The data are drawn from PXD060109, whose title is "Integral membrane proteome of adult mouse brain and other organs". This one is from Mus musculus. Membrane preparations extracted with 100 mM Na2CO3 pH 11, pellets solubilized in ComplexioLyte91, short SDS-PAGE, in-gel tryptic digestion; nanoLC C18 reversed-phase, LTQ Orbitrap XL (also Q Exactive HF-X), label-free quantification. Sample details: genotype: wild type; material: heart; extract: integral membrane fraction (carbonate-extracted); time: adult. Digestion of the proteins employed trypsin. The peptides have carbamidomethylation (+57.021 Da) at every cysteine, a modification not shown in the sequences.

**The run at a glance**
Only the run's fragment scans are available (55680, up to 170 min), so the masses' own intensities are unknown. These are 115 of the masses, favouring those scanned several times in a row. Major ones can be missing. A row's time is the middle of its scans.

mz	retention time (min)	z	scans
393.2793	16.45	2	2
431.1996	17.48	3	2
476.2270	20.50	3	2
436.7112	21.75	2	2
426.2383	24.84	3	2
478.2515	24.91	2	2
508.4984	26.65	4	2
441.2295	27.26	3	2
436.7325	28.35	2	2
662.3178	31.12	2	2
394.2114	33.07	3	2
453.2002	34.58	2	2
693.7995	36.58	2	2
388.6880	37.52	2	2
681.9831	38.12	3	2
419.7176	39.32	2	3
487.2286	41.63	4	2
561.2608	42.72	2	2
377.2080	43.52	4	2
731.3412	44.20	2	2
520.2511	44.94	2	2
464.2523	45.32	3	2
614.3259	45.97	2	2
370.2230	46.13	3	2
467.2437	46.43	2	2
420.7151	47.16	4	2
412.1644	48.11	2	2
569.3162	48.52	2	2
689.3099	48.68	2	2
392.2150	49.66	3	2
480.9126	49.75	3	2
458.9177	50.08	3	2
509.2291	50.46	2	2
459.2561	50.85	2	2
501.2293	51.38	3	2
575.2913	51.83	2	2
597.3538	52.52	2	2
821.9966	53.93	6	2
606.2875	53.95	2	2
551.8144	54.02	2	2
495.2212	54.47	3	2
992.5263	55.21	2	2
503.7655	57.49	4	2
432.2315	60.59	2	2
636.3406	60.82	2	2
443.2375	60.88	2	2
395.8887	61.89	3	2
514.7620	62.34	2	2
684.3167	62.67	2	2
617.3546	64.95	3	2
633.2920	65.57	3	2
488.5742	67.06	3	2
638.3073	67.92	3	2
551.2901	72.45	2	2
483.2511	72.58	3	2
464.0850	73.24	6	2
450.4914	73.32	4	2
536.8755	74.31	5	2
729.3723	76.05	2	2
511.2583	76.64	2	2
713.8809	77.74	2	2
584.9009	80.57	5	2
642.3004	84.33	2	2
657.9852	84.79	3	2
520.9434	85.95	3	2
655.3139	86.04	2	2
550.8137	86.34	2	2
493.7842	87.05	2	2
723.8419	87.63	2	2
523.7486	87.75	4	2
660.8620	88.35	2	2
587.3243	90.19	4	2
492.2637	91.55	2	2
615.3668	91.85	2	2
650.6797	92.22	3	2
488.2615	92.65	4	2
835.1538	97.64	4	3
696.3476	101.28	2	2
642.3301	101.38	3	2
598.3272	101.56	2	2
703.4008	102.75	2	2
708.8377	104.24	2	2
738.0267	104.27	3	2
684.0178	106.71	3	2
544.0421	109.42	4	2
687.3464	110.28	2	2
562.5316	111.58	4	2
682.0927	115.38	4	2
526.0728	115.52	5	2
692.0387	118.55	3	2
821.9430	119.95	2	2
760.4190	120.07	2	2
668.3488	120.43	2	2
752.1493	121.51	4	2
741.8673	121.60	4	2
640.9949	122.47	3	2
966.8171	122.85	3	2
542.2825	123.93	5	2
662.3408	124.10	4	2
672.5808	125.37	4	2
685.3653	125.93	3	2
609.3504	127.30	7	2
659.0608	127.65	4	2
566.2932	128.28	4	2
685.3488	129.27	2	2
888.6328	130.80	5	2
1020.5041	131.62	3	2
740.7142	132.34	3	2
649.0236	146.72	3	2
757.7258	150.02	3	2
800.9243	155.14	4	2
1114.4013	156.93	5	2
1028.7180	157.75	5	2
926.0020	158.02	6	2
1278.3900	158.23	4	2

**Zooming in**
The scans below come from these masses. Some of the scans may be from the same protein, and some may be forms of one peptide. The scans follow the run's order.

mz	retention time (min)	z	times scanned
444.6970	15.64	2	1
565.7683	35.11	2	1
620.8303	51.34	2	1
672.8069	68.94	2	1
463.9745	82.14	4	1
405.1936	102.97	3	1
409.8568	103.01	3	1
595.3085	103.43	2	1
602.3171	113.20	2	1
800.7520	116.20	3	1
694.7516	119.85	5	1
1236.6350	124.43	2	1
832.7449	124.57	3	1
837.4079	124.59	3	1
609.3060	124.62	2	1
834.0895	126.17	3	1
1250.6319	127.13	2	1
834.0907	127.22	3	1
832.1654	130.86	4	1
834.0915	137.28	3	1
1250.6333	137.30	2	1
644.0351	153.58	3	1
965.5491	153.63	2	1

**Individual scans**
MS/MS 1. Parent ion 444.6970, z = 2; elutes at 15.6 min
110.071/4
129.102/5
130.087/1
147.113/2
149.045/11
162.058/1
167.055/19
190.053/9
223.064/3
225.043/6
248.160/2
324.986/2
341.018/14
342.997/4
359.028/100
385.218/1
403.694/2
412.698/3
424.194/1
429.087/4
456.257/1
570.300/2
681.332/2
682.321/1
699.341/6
Ion assignments: 110.071 (H immonium) | 129.102 (y1-H2O) | 130.087 (y1-NH3) | 147.113 (y1) | 162.058 (a1) | 190.053 (b1) | 248.160 (y2) | 385.218 (y3) | 412.698 (prec-CH4SO^2+) | 456.257 (y4) | 570.300 (y5) | 681.332 (y6-H2O) | 682.321 (y6-NH3) | 699.341 (y6)
Leading candidate: (+42.01)-M(+15.99)ENAHTK
Match probability: 99%
Could also be: none found
From: Sarcoplasmic/endoplasmic reticulum calcium ATPase 2 (Atp2a2, O55143)

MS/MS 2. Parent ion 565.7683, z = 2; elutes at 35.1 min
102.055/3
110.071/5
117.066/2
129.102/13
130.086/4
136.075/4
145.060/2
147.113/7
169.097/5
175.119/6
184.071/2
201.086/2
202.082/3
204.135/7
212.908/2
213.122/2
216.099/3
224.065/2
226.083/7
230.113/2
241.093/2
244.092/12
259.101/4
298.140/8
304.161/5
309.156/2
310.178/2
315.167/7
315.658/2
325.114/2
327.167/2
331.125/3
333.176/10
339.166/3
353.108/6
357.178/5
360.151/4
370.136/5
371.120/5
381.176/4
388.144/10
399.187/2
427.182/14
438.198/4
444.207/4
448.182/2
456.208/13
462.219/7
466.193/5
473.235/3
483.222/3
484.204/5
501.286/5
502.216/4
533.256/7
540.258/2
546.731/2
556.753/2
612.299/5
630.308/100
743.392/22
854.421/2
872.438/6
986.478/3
Ion assignments: 102.055 (E immonium) | 117.066 (a2) | 129.102 (y1-H2O) | 130.086 (y1-NH3) | 145.060 (b2) | 147.113 (y1) | 169.097 (internal PA) | 184.071 (internal SN-H2O) | 201.086 (internal AE) | 202.082 (internal SN) | 204.135 (y2) | 216.099 (internal NE-CO) | 226.083 (internal NE-H2O) | 241.093 (b3-H2O) | 244.092 (internal NE) | 259.101 (b3) | 298.140 (internal PAE) | 315.167 (y3-H2O) | 315.658 (y6^2+) | 331.125 (internal SNE) | 333.176 (y3) | 339.166 (internal NEL-H2O) | 357.178 (internal NEL) | 360.151 (a4) | 370.136 (b4-H2O) | 371.120 (b4-NH3) | 388.144 (b4) | 427.182 (internal PAEE) | 444.207 (y4-H2O) | 462.219 (y4) | 483.222 (b5-H2O) | 484.204 (b5-NH3) | 533.256 (y5) | 612.299 (y6-H2O) | 630.308 (y6) | 743.392 (y7) | 854.421 (y8-H2O) | 872.438 (y8) | 986.478 (y9)
Leading candidate: GSNELPAEEGK
Match probability: 99%
Could also be: none found
From: Sarcoplasmic/endoplasmic reticulum calcium ATPase 2 (Atp2a2, O55143)

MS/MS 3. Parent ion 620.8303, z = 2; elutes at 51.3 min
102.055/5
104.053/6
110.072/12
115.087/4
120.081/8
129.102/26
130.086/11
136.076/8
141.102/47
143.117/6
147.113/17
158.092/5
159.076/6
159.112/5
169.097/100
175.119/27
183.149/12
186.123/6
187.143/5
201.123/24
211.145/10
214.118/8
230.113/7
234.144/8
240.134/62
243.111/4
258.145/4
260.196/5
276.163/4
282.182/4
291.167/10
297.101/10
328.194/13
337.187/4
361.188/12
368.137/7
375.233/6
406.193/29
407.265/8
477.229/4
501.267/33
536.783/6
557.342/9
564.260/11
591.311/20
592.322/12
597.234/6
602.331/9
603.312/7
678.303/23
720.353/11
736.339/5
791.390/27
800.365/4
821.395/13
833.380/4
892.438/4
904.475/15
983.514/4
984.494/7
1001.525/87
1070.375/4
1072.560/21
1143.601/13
Ion assignments: 102.055 (E immonium) | 129.102 (y1-H2O) | 130.086 (y1-NH3) | 141.102 (a2) | 147.113 (y1) | 169.097 (b2) | 183.149 (internal PL-CO) | 211.145 (internal PL) | 240.134 (b3) | 258.145 (y2-H2O) | 282.182 (internal APL) | 337.187 (b4) | 477.229 (y4) | 501.267 (y9^2+) | 536.783 (y10^2+) | 564.260 (y5) | 678.303 (y6) | 791.390 (y7) | 904.475 (y8) | 983.514 (y9-H2O) | 984.494 (y9-NH3) | 1001.525 (y9) | 1072.560 (y10) | 1143.601 (y11)
Leading candidate: PAAPLLNSNSEK
Match probability: 99%
Could also be: none found
From: Platelet endothelial cell adhesion molecule (Pecam1, Q08481)

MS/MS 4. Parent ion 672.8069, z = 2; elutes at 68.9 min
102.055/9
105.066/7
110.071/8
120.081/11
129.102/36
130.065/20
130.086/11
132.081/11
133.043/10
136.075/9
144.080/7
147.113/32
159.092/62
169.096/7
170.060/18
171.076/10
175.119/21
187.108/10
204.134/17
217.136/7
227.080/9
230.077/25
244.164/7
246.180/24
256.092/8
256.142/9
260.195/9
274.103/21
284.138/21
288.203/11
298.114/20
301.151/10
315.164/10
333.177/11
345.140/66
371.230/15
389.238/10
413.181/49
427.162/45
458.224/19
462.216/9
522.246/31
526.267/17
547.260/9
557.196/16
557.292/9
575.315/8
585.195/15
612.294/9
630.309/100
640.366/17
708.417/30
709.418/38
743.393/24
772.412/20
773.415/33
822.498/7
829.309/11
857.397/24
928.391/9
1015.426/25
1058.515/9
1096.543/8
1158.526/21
Compared with scan 2, the neutral mass is about 214.08 Da heavier. Recurring here: that scan's y1, y2, y3, y4, y6 and y7.
Ion assignments: 102.055 (E immonium) | 129.102 (y1-H2O) | 130.086 (y1-NH3) | 147.113 (y1) | 159.092 (W immonium) | 187.108 (y2-NH3) | 204.134 (y2) | 315.164 (y3-H2O) | 333.177 (y3) | 462.216 (y4) | 585.195 (b5-NH3) | 612.294 (y6-H2O) | 630.309 (y6) | 743.393 (y7) | 1158.526 (y11)
Leading candidate: WGS(+27.99)NELPAEEGK
Match probability: 85%
Could also be: none found
From: Sarcoplasmic/endoplasmic reticulum calcium ATPase 2 (Atp2a2, O55143)

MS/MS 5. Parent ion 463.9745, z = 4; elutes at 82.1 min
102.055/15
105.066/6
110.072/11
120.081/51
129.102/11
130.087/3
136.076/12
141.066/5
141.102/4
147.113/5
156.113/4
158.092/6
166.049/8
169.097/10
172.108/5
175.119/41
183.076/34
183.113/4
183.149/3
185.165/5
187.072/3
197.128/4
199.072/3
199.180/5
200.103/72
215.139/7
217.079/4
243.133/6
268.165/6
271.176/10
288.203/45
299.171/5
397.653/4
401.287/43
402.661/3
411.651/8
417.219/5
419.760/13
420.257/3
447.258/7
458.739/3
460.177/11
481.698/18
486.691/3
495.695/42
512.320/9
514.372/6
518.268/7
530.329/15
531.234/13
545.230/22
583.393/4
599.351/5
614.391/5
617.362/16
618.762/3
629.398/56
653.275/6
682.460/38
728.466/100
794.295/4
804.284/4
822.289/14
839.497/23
Ion assignments: 102.055 (E immonium) | 110.072 (H immonium) | 120.081 (F immonium) | 141.102 (internal PA-CO) | 158.092 (y1-NH3) | 169.097 (internal PA) | 175.119 (y1) | 187.072 (b2) | 215.139 (internal EI-CO) | 243.133 (internal EI) | 268.165 (internal PAV) | 271.176 (y2-NH3) | 288.203 (y2) | 401.287 (y3) | 411.651 (b7^2+) | 460.177 (b8^2+) | 486.691 (b9-H2O^2+) | 495.695 (b9^2+) | 512.320 (y4-H2O) | 530.329 (y4) | 545.230 (b10^2+) | 599.351 (y5-H2O) | 617.362 (y5) | 618.762 (b11^2+) | 653.275 (b12-H2O^2+) | 794.295 (a7) | 804.284 (b7-H2O) | 822.289 (b7)
Leading candidate: ADNCHSHPAVFSEILR
Match probability: 99%
Could also be: none found
From: Platelet endothelial cell adhesion molecule (Pecam1, Q08481)

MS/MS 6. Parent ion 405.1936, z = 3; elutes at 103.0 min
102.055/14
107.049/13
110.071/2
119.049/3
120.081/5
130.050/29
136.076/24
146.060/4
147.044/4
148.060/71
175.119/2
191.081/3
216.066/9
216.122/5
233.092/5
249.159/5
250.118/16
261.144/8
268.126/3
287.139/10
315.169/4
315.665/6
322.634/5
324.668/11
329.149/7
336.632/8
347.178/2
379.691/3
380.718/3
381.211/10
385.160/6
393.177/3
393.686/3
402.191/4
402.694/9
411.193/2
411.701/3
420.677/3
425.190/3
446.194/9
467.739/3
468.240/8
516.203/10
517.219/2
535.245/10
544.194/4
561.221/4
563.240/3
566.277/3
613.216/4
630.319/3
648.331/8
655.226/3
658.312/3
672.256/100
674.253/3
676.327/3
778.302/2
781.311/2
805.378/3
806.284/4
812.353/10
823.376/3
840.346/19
Ion assignments: 102.055 (E immonium) | 130.050 (y1-H2O) | 136.076 (Y immonium) | 148.060 (y1) | 250.118 (a2) | 261.144 (y2) | 516.203 (a4) | 544.194 (b4) | 655.226 (b5-NH3) | 672.256 (b5) | 812.353 (a7) | 823.376 (y7) | 840.346 (b7)
Leading candidate: NYLEQPAILE with an aluminium ion in place of three protons (+23.958 Da) (unlocalised)
Match probability: 90%
Could also be: none found
From: a variant or close relative of Sarcoplasmic/endoplasmic reticulum calcium ATPase 2 (Atp2a2, O55143)

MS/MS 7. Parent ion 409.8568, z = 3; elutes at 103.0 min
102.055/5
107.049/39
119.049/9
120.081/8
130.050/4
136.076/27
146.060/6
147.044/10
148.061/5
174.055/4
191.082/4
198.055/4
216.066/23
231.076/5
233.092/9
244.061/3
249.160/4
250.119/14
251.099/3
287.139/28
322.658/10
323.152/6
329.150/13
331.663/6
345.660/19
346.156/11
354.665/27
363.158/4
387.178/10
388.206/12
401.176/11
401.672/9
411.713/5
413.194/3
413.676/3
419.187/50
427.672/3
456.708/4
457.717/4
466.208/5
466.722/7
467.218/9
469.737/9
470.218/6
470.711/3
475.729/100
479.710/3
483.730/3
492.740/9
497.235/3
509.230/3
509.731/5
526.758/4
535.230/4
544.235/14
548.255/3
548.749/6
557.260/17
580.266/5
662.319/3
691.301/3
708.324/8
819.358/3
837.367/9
Ion assignments: 102.055 (E immonium) | 136.076 (Y immonium) | 250.119 (a2) | 580.266 (y5) | 691.301 (y6-NH3) | 708.324 (y6) | 819.358 (y7-H2O) | 837.367 (y7)
Leading candidate: NYLEQPAILE with a calcium ion in place of two protons (+37.947 Da) (unlocalised)
Match probability: 30%
Could also be: none found
From: a variant or close relative of Sarcoplasmic/endoplasmic reticulum calcium ATPase 2 (Atp2a2, O55143), if the peptide is right

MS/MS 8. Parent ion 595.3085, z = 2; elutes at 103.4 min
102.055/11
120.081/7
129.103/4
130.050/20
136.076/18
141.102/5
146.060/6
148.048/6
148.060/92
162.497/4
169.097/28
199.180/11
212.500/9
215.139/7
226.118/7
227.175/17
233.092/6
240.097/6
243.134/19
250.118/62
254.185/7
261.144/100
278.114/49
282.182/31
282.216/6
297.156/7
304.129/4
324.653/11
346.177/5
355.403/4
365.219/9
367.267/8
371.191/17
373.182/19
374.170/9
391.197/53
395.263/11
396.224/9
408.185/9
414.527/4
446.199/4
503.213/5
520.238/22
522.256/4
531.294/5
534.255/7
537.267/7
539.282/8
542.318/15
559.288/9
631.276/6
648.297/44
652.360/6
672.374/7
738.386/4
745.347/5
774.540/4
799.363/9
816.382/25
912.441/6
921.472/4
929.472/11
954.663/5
Relative to scan 6, the neutral mass is about 23.96 Da lighter. Recurring here: that scan's y1 and y2. Moved by the same mass: that scan's b4 to 520.238, b5 to 648.297, b7 to 816.382.
Ion assignments: 102.055 (E immonium) | 130.050 (y1-H2O) | 136.076 (Y immonium) | 141.102 (internal PA-CO) | 148.060 (y1) | 169.097 (internal PA) | 199.180 (internal IL-CO) | 226.118 (internal QP) | 227.175 (internal IL) | 243.134 (y2-H2O) | 250.118 (a2) | 261.144 (y2) | 278.114 (b2) | 282.182 (internal PAI) | 297.156 (internal QPA) | 371.191 (internal LEQ) | 373.182 (b3-H2O) | 374.170 (b3-NH3) | 391.197 (b3) | 395.263 (internal PAIL) | 503.213 (b4-NH3) | 520.238 (b4) | 534.255 (internal YLEQ) | 542.318 (y5) | 631.276 (b5-NH3) | 648.297 (b5) | 652.360 (y6-H2O) | 745.347 (b6) | 799.363 (b7-NH3) | 816.382 (b7) | 912.441 (b8-NH3) | 929.472 (b8)
Leading candidate: NYLEQPAILE
Match probability: 99%
Could also be: none found
From: a variant or close relative of Sarcoplasmic/endoplasmic reticulum calcium ATPase 2 (Atp2a2, O55143)

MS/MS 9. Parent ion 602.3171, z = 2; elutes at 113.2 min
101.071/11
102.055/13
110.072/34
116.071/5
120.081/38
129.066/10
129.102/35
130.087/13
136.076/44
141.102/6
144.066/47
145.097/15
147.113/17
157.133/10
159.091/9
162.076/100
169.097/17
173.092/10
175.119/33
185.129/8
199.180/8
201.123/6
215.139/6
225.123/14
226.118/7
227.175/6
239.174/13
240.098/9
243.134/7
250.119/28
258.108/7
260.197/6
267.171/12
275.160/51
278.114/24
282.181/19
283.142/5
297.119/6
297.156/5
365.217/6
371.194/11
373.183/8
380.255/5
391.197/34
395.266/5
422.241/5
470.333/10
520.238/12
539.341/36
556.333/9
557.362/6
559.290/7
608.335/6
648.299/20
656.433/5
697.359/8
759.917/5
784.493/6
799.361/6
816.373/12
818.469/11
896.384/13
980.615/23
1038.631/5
Relative to scan 8, the neutral mass is about 14.02 Da heavier. Recurring here: scan 8's b2, b3, b4 and b5. Moved by the same mass: that scan's y1 to 162.076, y2 to 275.160, y5 to 556.333.
Ion assignments: 101.071 (Q immonium) | 102.055 (E immonium) | 136.076 (Y immonium) | 144.066 (y1-H2O) | 162.076 (y1) | 250.119 (a2) | 275.160 (y2) | 278.114 (b2) | 282.181 (internal PAI) | 297.156 (internal QPA) | 371.194 (internal LEQ) | 373.183 (b3-H2O) | 391.197 (b3) | 395.266 (internal PAIL) | 520.238 (b4) | 556.333 (y5) | 648.299 (b5) | 799.361 (b7-NH3)
Leading candidate: NYLEQPAILE(+14.02)
Match probability: 90%
Could also be: none found
From: a variant or close relative of Sarcoplasmic/endoplasmic reticulum calcium ATPase 2 (Atp2a2, O55143)

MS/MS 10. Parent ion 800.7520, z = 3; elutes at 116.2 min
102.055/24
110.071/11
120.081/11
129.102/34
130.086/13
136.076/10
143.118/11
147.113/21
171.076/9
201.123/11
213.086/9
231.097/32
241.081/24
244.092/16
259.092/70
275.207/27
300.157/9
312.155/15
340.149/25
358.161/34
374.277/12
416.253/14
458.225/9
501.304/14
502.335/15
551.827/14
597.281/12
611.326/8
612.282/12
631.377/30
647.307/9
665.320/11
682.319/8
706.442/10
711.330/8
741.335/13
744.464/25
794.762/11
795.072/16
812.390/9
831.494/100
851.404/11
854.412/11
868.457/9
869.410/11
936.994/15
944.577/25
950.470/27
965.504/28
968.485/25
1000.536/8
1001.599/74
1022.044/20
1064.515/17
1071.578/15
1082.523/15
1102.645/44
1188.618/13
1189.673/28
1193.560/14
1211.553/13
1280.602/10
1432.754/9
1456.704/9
Ion assignments: 102.055 (a1) | 110.071 (H immonium) | 120.081 (F immonium) | 129.102 (y1-H2O) | 130.086 (y1-NH3) | 147.113 (y1) | 201.123 (internal LS) | 231.097 (a2) | 241.081 (b2-H2O) | 244.092 (internal NE) | 259.092 (b2) | 275.207 (y2) | 340.149 (b3-H2O) | 358.161 (b3) | 374.277 (y3) | 416.253 (y7^2+) | 458.225 (internal SLEQ) | 501.304 (y9^2+) | 502.335 (y4) | 551.827 (y10^2+) | 597.281 (b11-H2O^2+) | 631.377 (y5) | 647.307 (b6-H2O) | 665.320 (b6) | 744.464 (y6) | 795.072 (prec-NH3^3+) | 812.390 (b7) | 831.494 (y7) | 851.404 (b8-H2O) | 868.457 (y16^2+) | 869.410 (b8) | 936.994 (y17^2+) | 944.577 (y8) | 950.470 (b9-H2O) | 965.504 (y18^2+) | 968.485 (b9) | 1001.599 (y9) | 1022.044 (y19^2+) | 1064.515 (b10-H2O) | 1071.578 (y20^2+) | 1082.523 (b10) | 1102.645 (y10) | 1189.673 (y11) | 1193.560 (b11-H2O) | 1211.553 (b11) | 1280.602 (b12-H2O) | 1432.754 (y13)
Leading candidate: EEVLGHFGVNESTGLSLEQVKK
Match probability: 99%
Could also be: none found
From: Sarcoplasmic/endoplasmic reticulum calcium ATPase 2 (Atp2a2, O55143)

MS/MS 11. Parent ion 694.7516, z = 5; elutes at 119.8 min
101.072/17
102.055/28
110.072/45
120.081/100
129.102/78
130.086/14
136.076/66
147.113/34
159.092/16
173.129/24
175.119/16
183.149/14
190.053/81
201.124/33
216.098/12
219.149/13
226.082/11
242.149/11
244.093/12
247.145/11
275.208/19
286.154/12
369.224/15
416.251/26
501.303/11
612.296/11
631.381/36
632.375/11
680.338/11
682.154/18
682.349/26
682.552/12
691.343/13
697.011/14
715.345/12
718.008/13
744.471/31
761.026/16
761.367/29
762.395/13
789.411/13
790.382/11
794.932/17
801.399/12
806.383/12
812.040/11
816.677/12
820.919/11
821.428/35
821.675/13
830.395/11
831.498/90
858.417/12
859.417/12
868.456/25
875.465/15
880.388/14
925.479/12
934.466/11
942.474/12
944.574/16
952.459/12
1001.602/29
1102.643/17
Compared with scan 10, this peptide measures about 1069.49 Da heavier. Shared peaks include scan 10's y6, y7, y7^2+, y8, y9, y9^2+, y10 and y16^2+.
Ion assignments: 101.072 (Q immonium) | 102.055 (E immonium) | 110.072 (H immonium) | 120.081 (F immonium) | 129.102 (y1-H2O) | 130.086 (y1-NH3) | 147.113 (y1) | 173.129 (internal TV-CO) | 190.053 (b1) | 201.124 (internal TV) | 216.098 (internal EN-CO) | 226.082 (internal EN-H2O) | 244.093 (internal EN) | 275.208 (y2) | 416.251 (y7^2+) | 501.303 (y9^2+) | 631.381 (y5) | 691.343 (prec-NH3^5+) | 718.008 (b19^3+) | 744.471 (y6) | 761.026 (b20^3+) | 761.367 (b20^3+ iso1) | 790.382 (b14-H2O^2+) | 794.932 (y15^2+) | 806.383 (b7-CH4SO) | 831.498 (y7) | 868.456 (y16^2+) | 944.574 (y8) | 1001.602 (y9) | 1102.643 (y10)
Leading candidate: (+42.01)-M(+15.99)ENAHTKTVEEVLGHFGVNESTGLSLEQVKK
Match probability: 90%
Could also be: none found
From: Sarcoplasmic/endoplasmic reticulum calcium ATPase 2 (Atp2a2, O55143)

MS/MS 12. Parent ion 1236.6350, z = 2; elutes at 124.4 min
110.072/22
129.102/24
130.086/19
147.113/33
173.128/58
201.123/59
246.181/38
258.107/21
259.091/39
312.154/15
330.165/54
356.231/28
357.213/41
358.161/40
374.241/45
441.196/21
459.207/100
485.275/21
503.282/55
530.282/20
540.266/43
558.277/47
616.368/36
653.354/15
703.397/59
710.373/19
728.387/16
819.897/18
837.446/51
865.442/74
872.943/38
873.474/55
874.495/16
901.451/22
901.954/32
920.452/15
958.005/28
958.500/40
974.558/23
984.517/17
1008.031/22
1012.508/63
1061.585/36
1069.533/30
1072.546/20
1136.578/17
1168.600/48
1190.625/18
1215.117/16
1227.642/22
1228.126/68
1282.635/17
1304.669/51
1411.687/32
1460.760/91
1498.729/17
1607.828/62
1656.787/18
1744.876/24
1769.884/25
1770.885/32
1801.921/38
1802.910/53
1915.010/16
Ion assignments: 110.072 (H immonium) | 129.102 (y1-H2O) | 130.086 (y1-NH3) | 147.113 (y1) | 173.128 (a2) | 201.123 (b2) | 246.181 (y2) | 258.107 (internal EQ) | 259.091 (internal EE) | 312.154 (b3-H2O) | 330.165 (b3) | 356.231 (y3-H2O) | 357.213 (y3-NH3) | 358.161 (internal VEE) | 374.241 (y3) | 441.196 (b4-H2O) | 459.207 (b4) | 485.275 (y4-H2O) | 503.282 (y4) | 530.282 (a5) | 540.266 (b5-H2O) | 558.277 (b5) | 616.368 (y5) | 653.354 (b6-H2O) | 703.397 (y6) | 710.373 (b7-H2O) | 728.387 (b7) | 819.897 (b16-H2O^2+) | 837.446 (a8) | 865.442 (b8) | 872.943 (y16^2+) | 901.451 (y17^2+) | 901.954 (y17^2+ iso1) | 958.005 (y18^2+) | 958.500 (y18^2+ iso1) | 974.558 (y9) | 984.517 (a9) | 1012.508 (b9) | 1061.585 (y10) | 1069.533 (b10) | 1136.578 (y21^2+) | 1168.600 (b11) | 1190.625 (y11) | 1227.642 (prec-H2O^2+) | 1228.126 (prec-NH3^2+) | 1282.635 (b12) | 1304.669 (y12) | 1411.687 (b13) | 1460.760 (y14) | 1498.729 (b14) | 1607.828 (y15) | 1656.787 (b16) | 1744.876 (y16) | 1769.884 (b17) | 1770.885 (b17 iso1) | 1801.921 (y17) | 1802.910 (y17 iso1) | 1915.010 (y18)
Leading candidate: TVEEVLGHFGVNESTGLSLEQVK
Match probability: 99%
Could also be: none found
From: Sarcoplasmic/endoplasmic reticulum calcium ATPase 2 (Atp2a2, O55143)

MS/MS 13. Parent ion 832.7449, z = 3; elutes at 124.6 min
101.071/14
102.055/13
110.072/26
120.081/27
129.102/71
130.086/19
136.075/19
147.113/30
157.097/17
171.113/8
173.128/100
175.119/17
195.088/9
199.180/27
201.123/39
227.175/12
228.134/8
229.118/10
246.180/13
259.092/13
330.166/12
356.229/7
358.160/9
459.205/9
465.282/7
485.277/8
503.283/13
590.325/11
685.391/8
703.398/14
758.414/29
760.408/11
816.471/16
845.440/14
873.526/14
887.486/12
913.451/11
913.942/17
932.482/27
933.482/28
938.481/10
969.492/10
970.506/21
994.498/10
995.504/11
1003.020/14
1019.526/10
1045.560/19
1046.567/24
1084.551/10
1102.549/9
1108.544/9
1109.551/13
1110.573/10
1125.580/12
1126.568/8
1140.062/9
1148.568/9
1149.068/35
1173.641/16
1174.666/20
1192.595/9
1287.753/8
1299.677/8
Ion assignments: 101.071 (Q immonium) | 102.055 (E immonium) | 110.072 (H immonium) | 120.081 (F immonium) | 129.102 (y1-H2O) | 130.086 (y1-NH3) | 147.113 (y1) | 173.128 (a2) | 201.123 (b2) | 246.180 (y2) | 330.166 (b3) | 356.229 (y3-H2O) | 358.160 (internal VEE) | 459.205 (b4) | 485.277 (y4-H2O) | 503.283 (y4) | 685.391 (y6-H2O) | 703.398 (y6) | 816.471 (y7) | 913.451 (y17^2+) | 994.498 (b9-H2O) | 995.504 (b9-H2O iso1) | 1019.526 (y19^2+) | 1148.568 (y21^2+)
Leading candidate: TVEEVLGHFGVNESTGLSLEQVK plus an aluminium ion in place of three protons (+23.958 Da), site not determined
Match probability: 40%
Could also be: none found
From: Sarcoplasmic/endoplasmic reticulum calcium ATPase 2 (Atp2a2, O55143), if the peptide is right

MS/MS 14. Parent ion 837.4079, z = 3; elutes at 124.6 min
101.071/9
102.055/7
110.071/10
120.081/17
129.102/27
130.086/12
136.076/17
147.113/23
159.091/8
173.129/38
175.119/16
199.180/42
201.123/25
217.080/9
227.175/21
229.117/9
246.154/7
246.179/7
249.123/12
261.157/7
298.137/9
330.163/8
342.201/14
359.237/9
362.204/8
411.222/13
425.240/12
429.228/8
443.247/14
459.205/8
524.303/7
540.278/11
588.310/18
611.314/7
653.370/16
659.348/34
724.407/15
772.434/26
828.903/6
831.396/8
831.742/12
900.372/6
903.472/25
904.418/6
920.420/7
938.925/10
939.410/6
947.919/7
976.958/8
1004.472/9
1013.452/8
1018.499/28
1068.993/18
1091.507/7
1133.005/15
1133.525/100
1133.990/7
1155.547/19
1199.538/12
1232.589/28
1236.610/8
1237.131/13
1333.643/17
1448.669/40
Compared with scan 12, the neutral mass is about 37.95 Da heavier. The peaks in common include scan 12's b2, b3, b4, y1 and y2. Shifted by that mass, divided by the ion's charge: that scan's y17^2+ to 920.420, y18^2+ to 976.958, y21^2+ to 1155.547.
Ion assignments: 101.071 (Q immonium) | 102.055 (E immonium) | 110.071 (H immonium) | 120.081 (F immonium) | 129.102 (y1-H2O) | 130.086 (y1-NH3) | 147.113 (y1) | 173.129 (a2) | 201.123 (b2) | 246.179 (y2) | 330.163 (b3) | 342.201 (internal EVL) | 443.247 (internal LSLE) | 459.205 (b4) | 831.396 (prec-H2O^3+) | 831.742 (prec-NH3^3+) | 904.418 (b17^2+) | 920.420 (y17^2+) | 938.925 (b18-H2O^2+) | 939.410 (b18-NH3^2+) | 947.919 (b18^2+) | 976.958 (y18^2+) | 1004.472 (b19^2+) | 1068.993 (b20^2+) | 1133.005 (b21^2+) | 1155.547 (y21^2+)
Leading candidate: TVEEVLGHFGVNESTGLSLEQVK plus a calcium ion in place of two protons (+37.947 Da), site not determined
Match probability: 90%
Could also be: none found
From: Sarcoplasmic/endoplasmic reticulum calcium ATPase 2 (Atp2a2, O55143)

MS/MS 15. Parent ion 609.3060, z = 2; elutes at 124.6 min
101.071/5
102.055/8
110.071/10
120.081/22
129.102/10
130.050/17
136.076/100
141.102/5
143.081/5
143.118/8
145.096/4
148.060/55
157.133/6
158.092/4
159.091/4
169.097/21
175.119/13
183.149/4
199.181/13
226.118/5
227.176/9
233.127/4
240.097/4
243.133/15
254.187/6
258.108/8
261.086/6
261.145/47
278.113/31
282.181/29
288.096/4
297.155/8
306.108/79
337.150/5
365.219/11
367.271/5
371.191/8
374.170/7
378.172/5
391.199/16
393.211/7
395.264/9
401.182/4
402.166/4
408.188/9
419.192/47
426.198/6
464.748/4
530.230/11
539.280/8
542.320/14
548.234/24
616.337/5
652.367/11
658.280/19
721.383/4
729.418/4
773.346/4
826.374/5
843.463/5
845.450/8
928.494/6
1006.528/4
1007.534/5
Compared with scan 8, the neutral mass is about 28.00 Da heavier. Shared peaks include that scan's y1, y2 and y5. Moved by the same mass: that scan's b2 to 306.108, b3 to 419.192, b4 to 548.234, b6 to 773.346.
Ion assignments: 101.071 (Q immonium) | 102.055 (E immonium) | 130.050 (y1-H2O) | 136.076 (Y immonium) | 141.102 (internal PA-CO) | 148.060 (y1) | 169.097 (internal PA) | 199.181 (internal IL-CO) | 226.118 (internal QP) | 227.176 (internal IL) | 240.097 (internal EQ-H2O) | 243.133 (y2-H2O) | 258.108 (internal EQ) | 261.145 (y2) | 278.113 (a2) | 282.181 (internal PAI) | 288.096 (b2-H2O) | 297.155 (internal QPA) | 306.108 (b2) | 371.191 (internal LEQ) | 391.199 (a3) | 395.264 (internal PAIL) | 401.182 (b3-H2O) | 402.166 (b3-NH3) | 419.192 (b3) | 426.198 (internal EQPA) | 530.230 (b4-H2O) | 542.320 (y5) | 548.234 (b4) | 652.367 (y6-H2O) | 658.280 (b5-H2O) | 773.346 (b6) | 826.374 (b7-H2O)
Leading candidate: (+27.99)-NYLEQPAILE
Match probability: 85%
Could also be: none found
From: a variant or close relative of Sarcoplasmic/endoplasmic reticulum calcium ATPase 2 (Atp2a2, O55143)

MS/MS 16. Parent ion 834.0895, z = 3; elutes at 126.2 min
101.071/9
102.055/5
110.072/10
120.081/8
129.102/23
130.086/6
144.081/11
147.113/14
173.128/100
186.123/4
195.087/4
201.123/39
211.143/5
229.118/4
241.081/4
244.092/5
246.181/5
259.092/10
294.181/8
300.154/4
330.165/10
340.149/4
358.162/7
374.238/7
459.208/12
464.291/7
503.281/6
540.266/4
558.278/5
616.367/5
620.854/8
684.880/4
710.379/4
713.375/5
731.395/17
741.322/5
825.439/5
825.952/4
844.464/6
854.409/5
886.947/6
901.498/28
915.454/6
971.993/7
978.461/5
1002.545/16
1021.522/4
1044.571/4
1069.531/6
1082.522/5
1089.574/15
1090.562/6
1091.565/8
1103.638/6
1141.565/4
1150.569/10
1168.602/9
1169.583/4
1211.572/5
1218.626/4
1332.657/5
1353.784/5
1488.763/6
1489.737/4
Against scan 12, this peptide measures about 27.99 Da heavier. Recurring here: scan 12's b5, b10, b11, y1, y2, y3, y4 and y5. Moved by the same mass: that scan's y6 to 731.395, y9 to 1002.545, y10 to 1089.574, y11 to 1218.626, y12 to 1332.657.
Ion assignments: 101.071 (Q immonium) | 102.055 (E immonium) | 110.072 (H immonium) | 120.081 (F immonium) | 129.102 (y1-H2O) | 130.086 (y1-NH3) | 147.113 (y1) | 173.128 (a2) | 195.087 (internal GH) | 201.123 (b2) | 229.118 (internal VE) | 241.081 (internal EE-H2O) | 244.092 (internal NE) | 246.181 (y2) | 259.092 (internal EE) | 330.165 (b3) | 340.149 (internal VEE-H2O) | 358.162 (internal VEE) | 374.238 (y3) | 459.208 (b4) | 503.281 (y4) | 540.266 (b5-H2O) | 558.278 (b5) | 616.367 (y5) | 710.379 (b7-H2O) | 713.375 (y6-H2O) | 731.395 (y6) | 844.464 (y7) | 886.947 (y16^2+) | 901.498 (y8) | 915.454 (y17^2+) | 971.993 (y18^2+) | 1002.545 (y9) | 1021.522 (y19^2+) | 1069.531 (b10) | 1089.574 (y10) | 1141.565 (y21-H2O^2+) | 1150.569 (y21^2+) | 1168.602 (b11) | 1218.626 (y11) | 1332.657 (y12) | 1488.763 (y14)
Leading candidate: TVEEVLGHFGVNESTGLS(+27.99)LEQVK
Match probability: 90%
Could also be: none found
From: Sarcoplasmic/endoplasmic reticulum calcium ATPase 2 (Atp2a2, O55143)

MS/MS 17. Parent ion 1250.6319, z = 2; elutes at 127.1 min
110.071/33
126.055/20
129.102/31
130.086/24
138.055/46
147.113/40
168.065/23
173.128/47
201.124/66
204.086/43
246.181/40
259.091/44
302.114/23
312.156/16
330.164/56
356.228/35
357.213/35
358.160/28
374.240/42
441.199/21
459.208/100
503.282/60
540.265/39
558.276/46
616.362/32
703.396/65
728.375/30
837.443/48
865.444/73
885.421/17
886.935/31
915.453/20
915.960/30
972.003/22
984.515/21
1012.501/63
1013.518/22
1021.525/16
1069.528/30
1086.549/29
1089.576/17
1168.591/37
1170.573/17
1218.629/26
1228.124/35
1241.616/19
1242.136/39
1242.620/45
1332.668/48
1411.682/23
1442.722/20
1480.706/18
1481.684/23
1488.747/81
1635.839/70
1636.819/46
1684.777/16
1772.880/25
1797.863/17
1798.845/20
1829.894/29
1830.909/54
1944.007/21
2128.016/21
Same neutral mass as scan 16, in a different charge state. A modification may sit on another residue here, which would move the fragments between the two sites. The peaks in common include that scan's y10, y11, y12, y14, y16^2+, y17^2+, y18^2+ and y19^2+.
Ion assignments: 110.071 (H immonium) | 129.102 (y1-H2O) | 130.086 (y1-NH3) | 147.113 (y1) | 173.128 (a2) | 201.124 (b2) | 246.181 (y2) | 259.091 (internal EE) | 312.156 (b3-H2O) | 330.164 (b3) | 356.228 (y3-H2O) | 357.213 (y3-NH3) | 358.160 (internal VEE) | 374.240 (y3) | 441.199 (b4-H2O) | 459.208 (b4) | 503.282 (y4) | 540.265 (b5-H2O) | 558.276 (b5) | 616.362 (y5) | 703.396 (y6) | 728.375 (b7) | 837.443 (a8) | 865.444 (b8) | 886.935 (y16^2+) | 915.453 (y17^2+) | 915.960 (y17^2+ iso1) | 972.003 (y18^2+) | 984.515 (a9) | 1012.501 (b9) | 1021.525 (y19^2+) | 1069.528 (b10) | 1089.576 (y10) | 1168.591 (b11) | 1218.629 (y11) | 1241.616 (prec-H2O^2+) | 1242.136 (prec-NH3^2+) | 1332.668 (y12) | 1411.682 (b13) | 1480.706 (b14-H2O) | 1481.684 (b14-NH3) | 1488.747 (y14) | 1635.839 (y15) | 1684.777 (b16) | 1772.880 (y16) | 1797.863 (b17) | 1829.894 (y17) | 1830.909 (y17 iso1)
Leading candidate: TVEEVLGHFGVNEST(+27.99)GLSLEQVK
Match probability: 65%
Could also be: TVEEVLGHFGVNES(+27.99)TGLSLEQVK, probability 25%
Positional isomers that this scan does not fully resolve.
From: Sarcoplasmic/endoplasmic reticulum calcium ATPase 2 (Atp2a2, O55143)

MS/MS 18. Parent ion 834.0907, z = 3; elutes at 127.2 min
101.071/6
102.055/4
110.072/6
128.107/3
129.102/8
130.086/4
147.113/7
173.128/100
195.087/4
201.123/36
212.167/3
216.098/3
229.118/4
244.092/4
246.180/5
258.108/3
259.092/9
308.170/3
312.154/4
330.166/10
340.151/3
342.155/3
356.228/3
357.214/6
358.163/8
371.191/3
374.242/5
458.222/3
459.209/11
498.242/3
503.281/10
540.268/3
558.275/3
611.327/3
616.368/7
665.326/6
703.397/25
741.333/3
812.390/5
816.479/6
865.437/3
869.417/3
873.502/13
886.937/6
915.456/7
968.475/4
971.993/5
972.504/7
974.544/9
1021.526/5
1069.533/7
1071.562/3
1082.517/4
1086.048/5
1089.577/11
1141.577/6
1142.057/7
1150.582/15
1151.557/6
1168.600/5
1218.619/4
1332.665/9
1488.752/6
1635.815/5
Same precursor as scan 16. A modification may sit on another residue here, which would move the fragments between the two sites. Shared peaks include that scan's y11, y12, y14, y16^2+, y17^2+, y18^2+, y19^2+ and y21^2+.
Ion assignments: 101.071 (Q immonium) | 102.055 (E immonium) | 110.072 (H immonium) | 129.102 (y1-H2O) | 130.086 (y1-NH3) | 147.113 (y1) | 173.128 (a2) | 195.087 (internal GH) | 201.123 (b2) | 216.098 (internal NE-CO) | 229.118 (internal VE) | 244.092 (internal NE) | 246.180 (y2) | 258.108 (internal EQ) | 259.092 (internal EE) | 308.170 (internal LGH) | 312.154 (b3-H2O) | 330.166 (b3) | 340.151 (internal VEE-H2O) | 342.155 (internal GHF) | 356.228 (y3-H2O) | 357.214 (y3-NH3) | 358.163 (internal VEE) | 371.191 (internal LEQ) | 374.242 (y3) | 458.222 (internal SLEQ) | 459.209 (b4) | 503.281 (y4) | 540.268 (b5-H2O) | 558.275 (b5) | 616.368 (y5) | 703.397 (y6) | 816.479 (y7) | 865.437 (b8) | 873.502 (y8) | 886.937 (y16^2+) | 915.456 (y17^2+) | 971.993 (y18^2+) | 974.544 (y9) | 1021.526 (y19^2+) | 1069.533 (b10) | 1071.562 (y10-H2O) | 1086.048 (y20^2+) | 1089.577 (y10) | 1141.577 (y21-H2O^2+) | 1142.057 (y21-NH3^2+) | 1150.582 (y21^2+) | 1168.600 (b11) | 1218.619 (y11) | 1332.665 (y12) | 1488.752 (y14) | 1635.815 (y15)
Leading candidate: TVEEVLGHFGVNES(+27.99)TGLSLEQVK
Match probability: 85%
Could also be: none found
From: Sarcoplasmic/endoplasmic reticulum calcium ATPase 2 (Atp2a2, O55143)

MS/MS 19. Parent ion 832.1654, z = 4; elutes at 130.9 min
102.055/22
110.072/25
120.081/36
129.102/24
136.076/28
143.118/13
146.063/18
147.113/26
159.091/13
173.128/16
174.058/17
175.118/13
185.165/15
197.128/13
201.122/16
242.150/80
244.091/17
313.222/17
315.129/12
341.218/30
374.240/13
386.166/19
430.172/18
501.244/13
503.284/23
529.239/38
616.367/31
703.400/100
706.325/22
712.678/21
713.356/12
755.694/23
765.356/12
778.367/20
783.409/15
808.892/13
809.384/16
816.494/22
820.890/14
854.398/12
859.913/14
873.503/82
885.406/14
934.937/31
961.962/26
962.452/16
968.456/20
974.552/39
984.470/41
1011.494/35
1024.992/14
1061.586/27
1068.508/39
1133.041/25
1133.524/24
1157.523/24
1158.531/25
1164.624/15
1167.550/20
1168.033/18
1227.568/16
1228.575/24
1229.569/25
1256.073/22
Relative to scan 12, this peptide measures about 853.38 Da heavier. Shared peaks include scan 12's y1, y3, y4, y5, y6, y9 and y10.
Ion assignments: 102.055 (E immonium) | 110.072 (H immonium) | 120.081 (F immonium) | 129.102 (y1-H2O) | 146.063 (a1) | 147.113 (y1) | 173.128 (internal TV-CO) | 174.058 (b1) | 201.122 (internal TV) | 244.091 (internal EN) | 315.129 (internal ENA) | 374.240 (y3) | 503.284 (y4) | 616.367 (y5) | 703.400 (y6) | 706.325 (b12^2+) | 712.678 (b19^3+) | 755.694 (b20^3+) | 859.913 (b15^2+) | 873.503 (y8) | 961.962 (b17^2+) | 974.552 (y9) | 1011.494 (b18^2+) | 1061.586 (y10) | 1068.508 (b19^2+) | 1133.041 (b20^2+) | 1167.550 (b21-H2O^2+) | 1168.033 (b21-NH3^2+)
Leading candidate: (+42.01)-MENAHTKTVEEVLGHFGVNESTGLSLEQVK
Match probability: 99%
Could also be: none found
From: Sarcoplasmic/endoplasmic reticulum calcium ATPase 2 (Atp2a2, O55143)

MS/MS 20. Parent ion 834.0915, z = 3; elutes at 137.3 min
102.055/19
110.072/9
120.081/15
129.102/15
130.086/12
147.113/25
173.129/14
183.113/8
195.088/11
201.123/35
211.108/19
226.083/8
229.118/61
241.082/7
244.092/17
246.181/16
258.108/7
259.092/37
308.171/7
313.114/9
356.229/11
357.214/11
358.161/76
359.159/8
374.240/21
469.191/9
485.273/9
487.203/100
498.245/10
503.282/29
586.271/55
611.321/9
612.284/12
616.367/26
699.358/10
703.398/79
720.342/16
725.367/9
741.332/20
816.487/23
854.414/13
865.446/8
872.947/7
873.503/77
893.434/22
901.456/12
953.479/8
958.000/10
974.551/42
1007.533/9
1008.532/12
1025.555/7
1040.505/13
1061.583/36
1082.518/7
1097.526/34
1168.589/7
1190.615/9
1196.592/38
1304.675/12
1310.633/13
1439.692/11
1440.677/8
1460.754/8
The same precursor as scan 18, but 10 min later. A modification may sit on another residue here, which would move the fragments between the two sites. Shared peaks include scan 18's y2, y3, y4, y5, y6, y7, y8 and y9.
Ion assignments: 102.055 (a1) | 110.072 (H immonium) | 120.081 (F immonium) | 129.102 (y1-H2O) | 130.086 (y1-NH3) | 147.113 (y1) | 195.088 (internal GH) | 201.123 (a2) | 211.108 (b2-H2O) | 226.083 (internal NE-H2O) | 229.118 (b2) | 241.082 (internal EE-H2O) | 244.092 (internal NE) | 246.181 (y2) | 258.108 (internal EQ) | 259.092 (internal EE) | 308.171 (internal LGH) | 356.229 (y3-H2O) | 357.214 (y3-NH3) | 358.161 (b3) | 374.240 (y3) | 469.191 (b4-H2O) | 485.273 (y4-H2O) | 487.203 (b4) | 503.282 (y4) | 586.271 (b5) | 616.367 (y5) | 699.358 (b6) | 703.398 (y6) | 720.342 (b13^2+) | 816.487 (y7) | 865.446 (a8) | 872.947 (y16^2+) | 873.503 (y8) | 893.434 (b8) | 901.456 (y17^2+) | 958.000 (y18^2+) | 974.551 (y9) | 1007.533 (y19^2+) | 1040.505 (b9) | 1061.583 (y10) | 1097.526 (b10) | 1190.615 (y11) | 1196.592 (b11) | 1304.675 (y12) | 1310.633 (b12) | 1439.692 (b13) | 1460.754 (y14)
Leading candidate: (+27.99)-TVEEVLGHFGVNESTGLSLEQVK
Match probability: 75%
Could also be: T(+27.99)VEEVLGHFGVNESTGLSLEQVK, probability 15%
Positional isomers that this scan does not fully resolve.
From: Sarcoplasmic/endoplasmic reticulum calcium ATPase 2 (Atp2a2, O55143)

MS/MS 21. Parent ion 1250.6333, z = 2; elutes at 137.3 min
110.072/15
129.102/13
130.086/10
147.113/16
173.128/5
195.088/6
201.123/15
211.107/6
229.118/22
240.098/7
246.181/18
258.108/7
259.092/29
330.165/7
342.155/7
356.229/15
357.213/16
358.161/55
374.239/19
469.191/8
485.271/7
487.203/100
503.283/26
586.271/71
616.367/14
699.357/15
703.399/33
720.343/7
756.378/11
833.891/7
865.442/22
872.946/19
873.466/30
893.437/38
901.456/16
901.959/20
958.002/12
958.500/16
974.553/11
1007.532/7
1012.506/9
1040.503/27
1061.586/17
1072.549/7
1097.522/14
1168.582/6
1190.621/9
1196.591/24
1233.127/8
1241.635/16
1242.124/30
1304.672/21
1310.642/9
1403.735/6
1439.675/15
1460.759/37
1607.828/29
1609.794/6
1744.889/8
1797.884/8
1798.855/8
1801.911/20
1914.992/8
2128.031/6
The same neutral mass as scan 18, in a different charge state, but 10 min later. A modification may sit on another residue here, which would move the fragments between the two sites. Shared peaks include that scan's y1, y2, y3, y4, y5, y6 and y9.
Ion assignments: 110.072 (H immonium) | 129.102 (y1-H2O) | 130.086 (y1-NH3) | 147.113 (y1) | 195.088 (internal GH) | 201.123 (a2) | 211.107 (b2-H2O) | 229.118 (b2) | 240.098 (internal EQ-H2O) | 246.181 (y2) | 258.108 (internal EQ) | 259.092 (internal EE) | 330.165 (a3) | 342.155 (internal GHF) | 356.229 (y3-H2O) | 357.213 (y3-NH3) | 358.161 (b3) | 374.239 (y3) | 469.191 (b4-H2O) | 485.271 (y4-H2O) | 487.203 (b4) | 503.283 (y4) | 586.271 (b5) | 616.367 (y5) | 699.357 (b6) | 703.399 (y6) | 720.343 (b13^2+) | 756.378 (b7) | 833.891 (b16-H2O^2+) | 865.442 (a8) | 872.946 (y16^2+) | 893.437 (b8) | 901.456 (y17^2+) | 901.959 (y17^2+ iso1) | 958.002 (y18^2+) | 958.500 (y18^2+ iso1) | 974.553 (y9) | 1007.532 (y19^2+) | 1012.506 (a9) | 1040.503 (b9) | 1061.586 (y10) | 1097.522 (b10) | 1168.582 (b22-H2O^2+) | 1190.621 (y11) | 1196.591 (b11) | 1241.635 (prec-H2O^2+) | 1242.124 (prec-NH3^2+) | 1304.672 (y12) | 1310.642 (b12) | 1403.735 (y13) | 1439.675 (b13) | 1460.759 (y14) | 1607.828 (y15) | 1744.889 (y16) | 1801.911 (y17) | 1914.992 (y18)
Leading candidate: (+27.99)-TVEEVLGHFGVNESTGLSLEQVK
Match probability: 85%
Could also be: none found
From: Sarcoplasmic/endoplasmic reticulum calcium ATPase 2 (Atp2a2, O55143)

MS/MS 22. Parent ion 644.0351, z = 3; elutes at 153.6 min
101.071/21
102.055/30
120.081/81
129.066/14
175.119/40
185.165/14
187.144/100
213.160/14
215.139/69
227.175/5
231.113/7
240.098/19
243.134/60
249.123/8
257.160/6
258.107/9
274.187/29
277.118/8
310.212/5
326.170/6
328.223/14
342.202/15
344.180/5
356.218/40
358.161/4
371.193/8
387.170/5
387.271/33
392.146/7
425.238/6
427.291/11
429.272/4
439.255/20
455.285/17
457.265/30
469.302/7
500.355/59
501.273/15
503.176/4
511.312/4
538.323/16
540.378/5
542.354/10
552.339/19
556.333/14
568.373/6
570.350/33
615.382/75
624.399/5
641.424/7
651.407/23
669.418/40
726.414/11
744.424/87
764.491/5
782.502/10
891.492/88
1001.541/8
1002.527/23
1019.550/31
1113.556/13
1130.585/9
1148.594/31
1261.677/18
Ion assignments: 101.071 (Q immonium) | 102.055 (E immonium) | 120.081 (F immonium) | 175.119 (y1) | 185.165 (internal LV-CO) | 187.144 (a2) | 213.160 (internal LV) | 215.139 (b2) | 227.175 (internal LL) | 240.098 (internal EQ-H2O) | 243.134 (internal LE) | 249.123 (internal FE-CO) | 257.160 (y2-NH3) | 258.107 (internal EQ) | 274.187 (y2) | 277.118 (internal FE) | 310.212 (b3-H2O) | 328.223 (b3) | 342.202 (internal ELV) | 356.218 (internal LLE) | 358.161 (internal EDL) | 371.193 (internal IEQ) | 387.271 (y3) | 392.146 (internal FED) | 429.272 (a4) | 439.255 (b4-H2O) | 455.285 (internal LELV) | 457.265 (b4) | 469.302 (internal LLEL) | 500.355 (y4) | 501.273 (y8-H2O^2+) | 542.354 (a5) | 552.339 (b5-H2O) | 570.350 (b5) | 615.382 (y5) | 641.424 (a6) | 651.407 (b6-H2O) | 669.418 (b6) | 726.414 (y6-H2O) | 744.424 (y6) | 764.491 (b7-H2O) | 782.502 (b7) | 891.492 (y7) | 1001.541 (y8-H2O) | 1002.527 (y8-NH3) | 1019.550 (y8) | 1130.585 (y9-H2O) | 1148.594 (y9) | 1261.677 (y10)
Leading candidate: TLLELVIEQFEDLLVR
Match probability: 99%
Could also be: none found
From: Sarcoplasmic/endoplasmic reticulum calcium ATPase 2 (Atp2a2, O55143)

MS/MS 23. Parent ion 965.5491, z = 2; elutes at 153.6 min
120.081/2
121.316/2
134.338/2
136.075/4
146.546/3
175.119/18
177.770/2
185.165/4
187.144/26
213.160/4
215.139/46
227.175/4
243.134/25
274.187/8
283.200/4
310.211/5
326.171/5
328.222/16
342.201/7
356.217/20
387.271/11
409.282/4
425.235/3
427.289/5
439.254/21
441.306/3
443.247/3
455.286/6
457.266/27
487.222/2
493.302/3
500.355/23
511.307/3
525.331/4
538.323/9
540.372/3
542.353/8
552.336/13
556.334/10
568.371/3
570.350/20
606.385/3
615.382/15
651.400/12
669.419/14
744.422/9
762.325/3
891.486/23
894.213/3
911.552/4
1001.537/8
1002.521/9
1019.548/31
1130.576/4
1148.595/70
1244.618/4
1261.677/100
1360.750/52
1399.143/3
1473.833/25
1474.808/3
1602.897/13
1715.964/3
Same neutral mass as scan 22, at another charge and at about the same time. Shared peaks include that scan's y3, y4, y5, y6, y7, y8, y9 and y10.
Ion assignments: 120.081 (F immonium) | 175.119 (y1) | 185.165 (internal LV-CO) | 187.144 (a2) | 213.160 (internal LV) | 215.139 (b2) | 227.175 (internal LL) | 243.134 (internal LE) | 274.187 (y2) | 310.211 (b3-H2O) | 328.222 (b3) | 342.201 (internal ELV) | 356.217 (internal LLE) | 387.271 (y3) | 439.254 (b4-H2O) | 455.286 (internal LELV) | 457.266 (b4) | 500.355 (y4) | 542.353 (a5) | 552.336 (b5-H2O) | 570.350 (b5) | 615.382 (y5) | 669.419 (b6) | 744.422 (y6) | 891.486 (y7) | 911.552 (b8) | 1001.537 (y8-H2O) | 1002.521 (y8-NH3) | 1019.548 (y8) | 1130.576 (y9-H2O) | 1148.595 (y9) | 1261.677 (y10) | 1360.750 (y11) | 1473.833 (y12) | 1715.964 (y14)
Leading candidate: TLLELVIEQFEDLLVR
Match probability: 99%
Could also be: none found
From: Sarcoplasmic/endoplasmic reticulum calcium ATPase 2 (Atp2a2, O55143)

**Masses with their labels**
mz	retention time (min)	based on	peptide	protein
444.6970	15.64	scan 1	(+42.01)-M(+15.99)ENAHTK	Atp2a2
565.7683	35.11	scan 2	GSNELPAEEGK	Atp2a2
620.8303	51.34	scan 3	PAAPLLNSNSEK	Pecam1
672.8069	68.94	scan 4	WGS(+27.99)NELPAEEGK	Atp2a2
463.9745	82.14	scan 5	ADNCHSHPAVFSEILR	Pecam1
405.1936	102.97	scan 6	NYLEQPAILE + an aluminium ion in place of three protons (+23.958 Da) (site open)	a variant or close relative of Atp2a2
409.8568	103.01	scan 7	NYLEQPAILE with a calcium ion in place of two protons (+37.947 Da); the site is not settled (only a guess)	a variant or close relative of Atp2a2, if the peptide is right
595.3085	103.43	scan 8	NYLEQPAILE	a variant or close relative of Atp2a2
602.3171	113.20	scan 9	NYLEQPAILE(+14.02)	a variant or close relative of Atp2a2
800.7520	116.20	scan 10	EEVLGHFGVNESTGLSLEQVKK	Atp2a2
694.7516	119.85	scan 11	(+42.01)-M(+15.99)ENAHTKTVEEVLGHFGVNESTGLSLEQVKK	Atp2a2
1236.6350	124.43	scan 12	TVEEVLGHFGVNESTGLSLEQVK	Atp2a2
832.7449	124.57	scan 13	TVEEVLGHFGVNESTGLSLEQVK with an aluminium ion in place of three protons (+23.958 Da); the site is not settled (only a guess)	Atp2a2, if the peptide is right
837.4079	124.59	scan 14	TVEEVLGHFGVNESTGLSLEQVK plus a calcium ion in place of two protons (+37.947 Da), site not determined	Atp2a2
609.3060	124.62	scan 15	(+27.99)-NYLEQPAILE	a variant or close relative of Atp2a2
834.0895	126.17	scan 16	TVEEVLGHFGVNESTGLS(+27.99)LEQVK	Atp2a2
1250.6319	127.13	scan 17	TVEEVLGHFGVNEST(+27.99)GLSLEQVK (site uncertain)	Atp2a2
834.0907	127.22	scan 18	TVEEVLGHFGVNES(+27.99)TGLSLEQVK	Atp2a2
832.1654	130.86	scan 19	(+42.01)-MENAHTKTVEEVLGHFGVNESTGLSLEQVK	Atp2a2
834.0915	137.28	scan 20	(+27.99)-TVEEVLGHFGVNESTGLSLEQVK (site uncertain)	Atp2a2
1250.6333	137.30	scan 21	(+27.99)-TVEEVLGHFGVNESTGLSLEQVK	Atp2a2
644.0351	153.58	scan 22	TLLELVIEQFEDLLVR	Atp2a2
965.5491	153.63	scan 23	TLLELVIEQFEDLLVR	Atp2a2

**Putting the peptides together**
- Scans 1, 2, 4, 6, 8, 9, 10, 11, 12, 14, 15, 16, 17, 18, 19, 20, 21, 22 and 23: 9 peptides of Sarcoplasmic/endoplasmic reticulum calcium ATPase 2 (Atp2a2, O55143) or of its close relatives. Scans 7 and 13 may belong here too.
- Scans 3 and 5: 2 peptides of Platelet endothelial cell adhesion molecule (Pecam1, Q08481). These scans cover residues 467-482 and 629-640 of its 727 residues.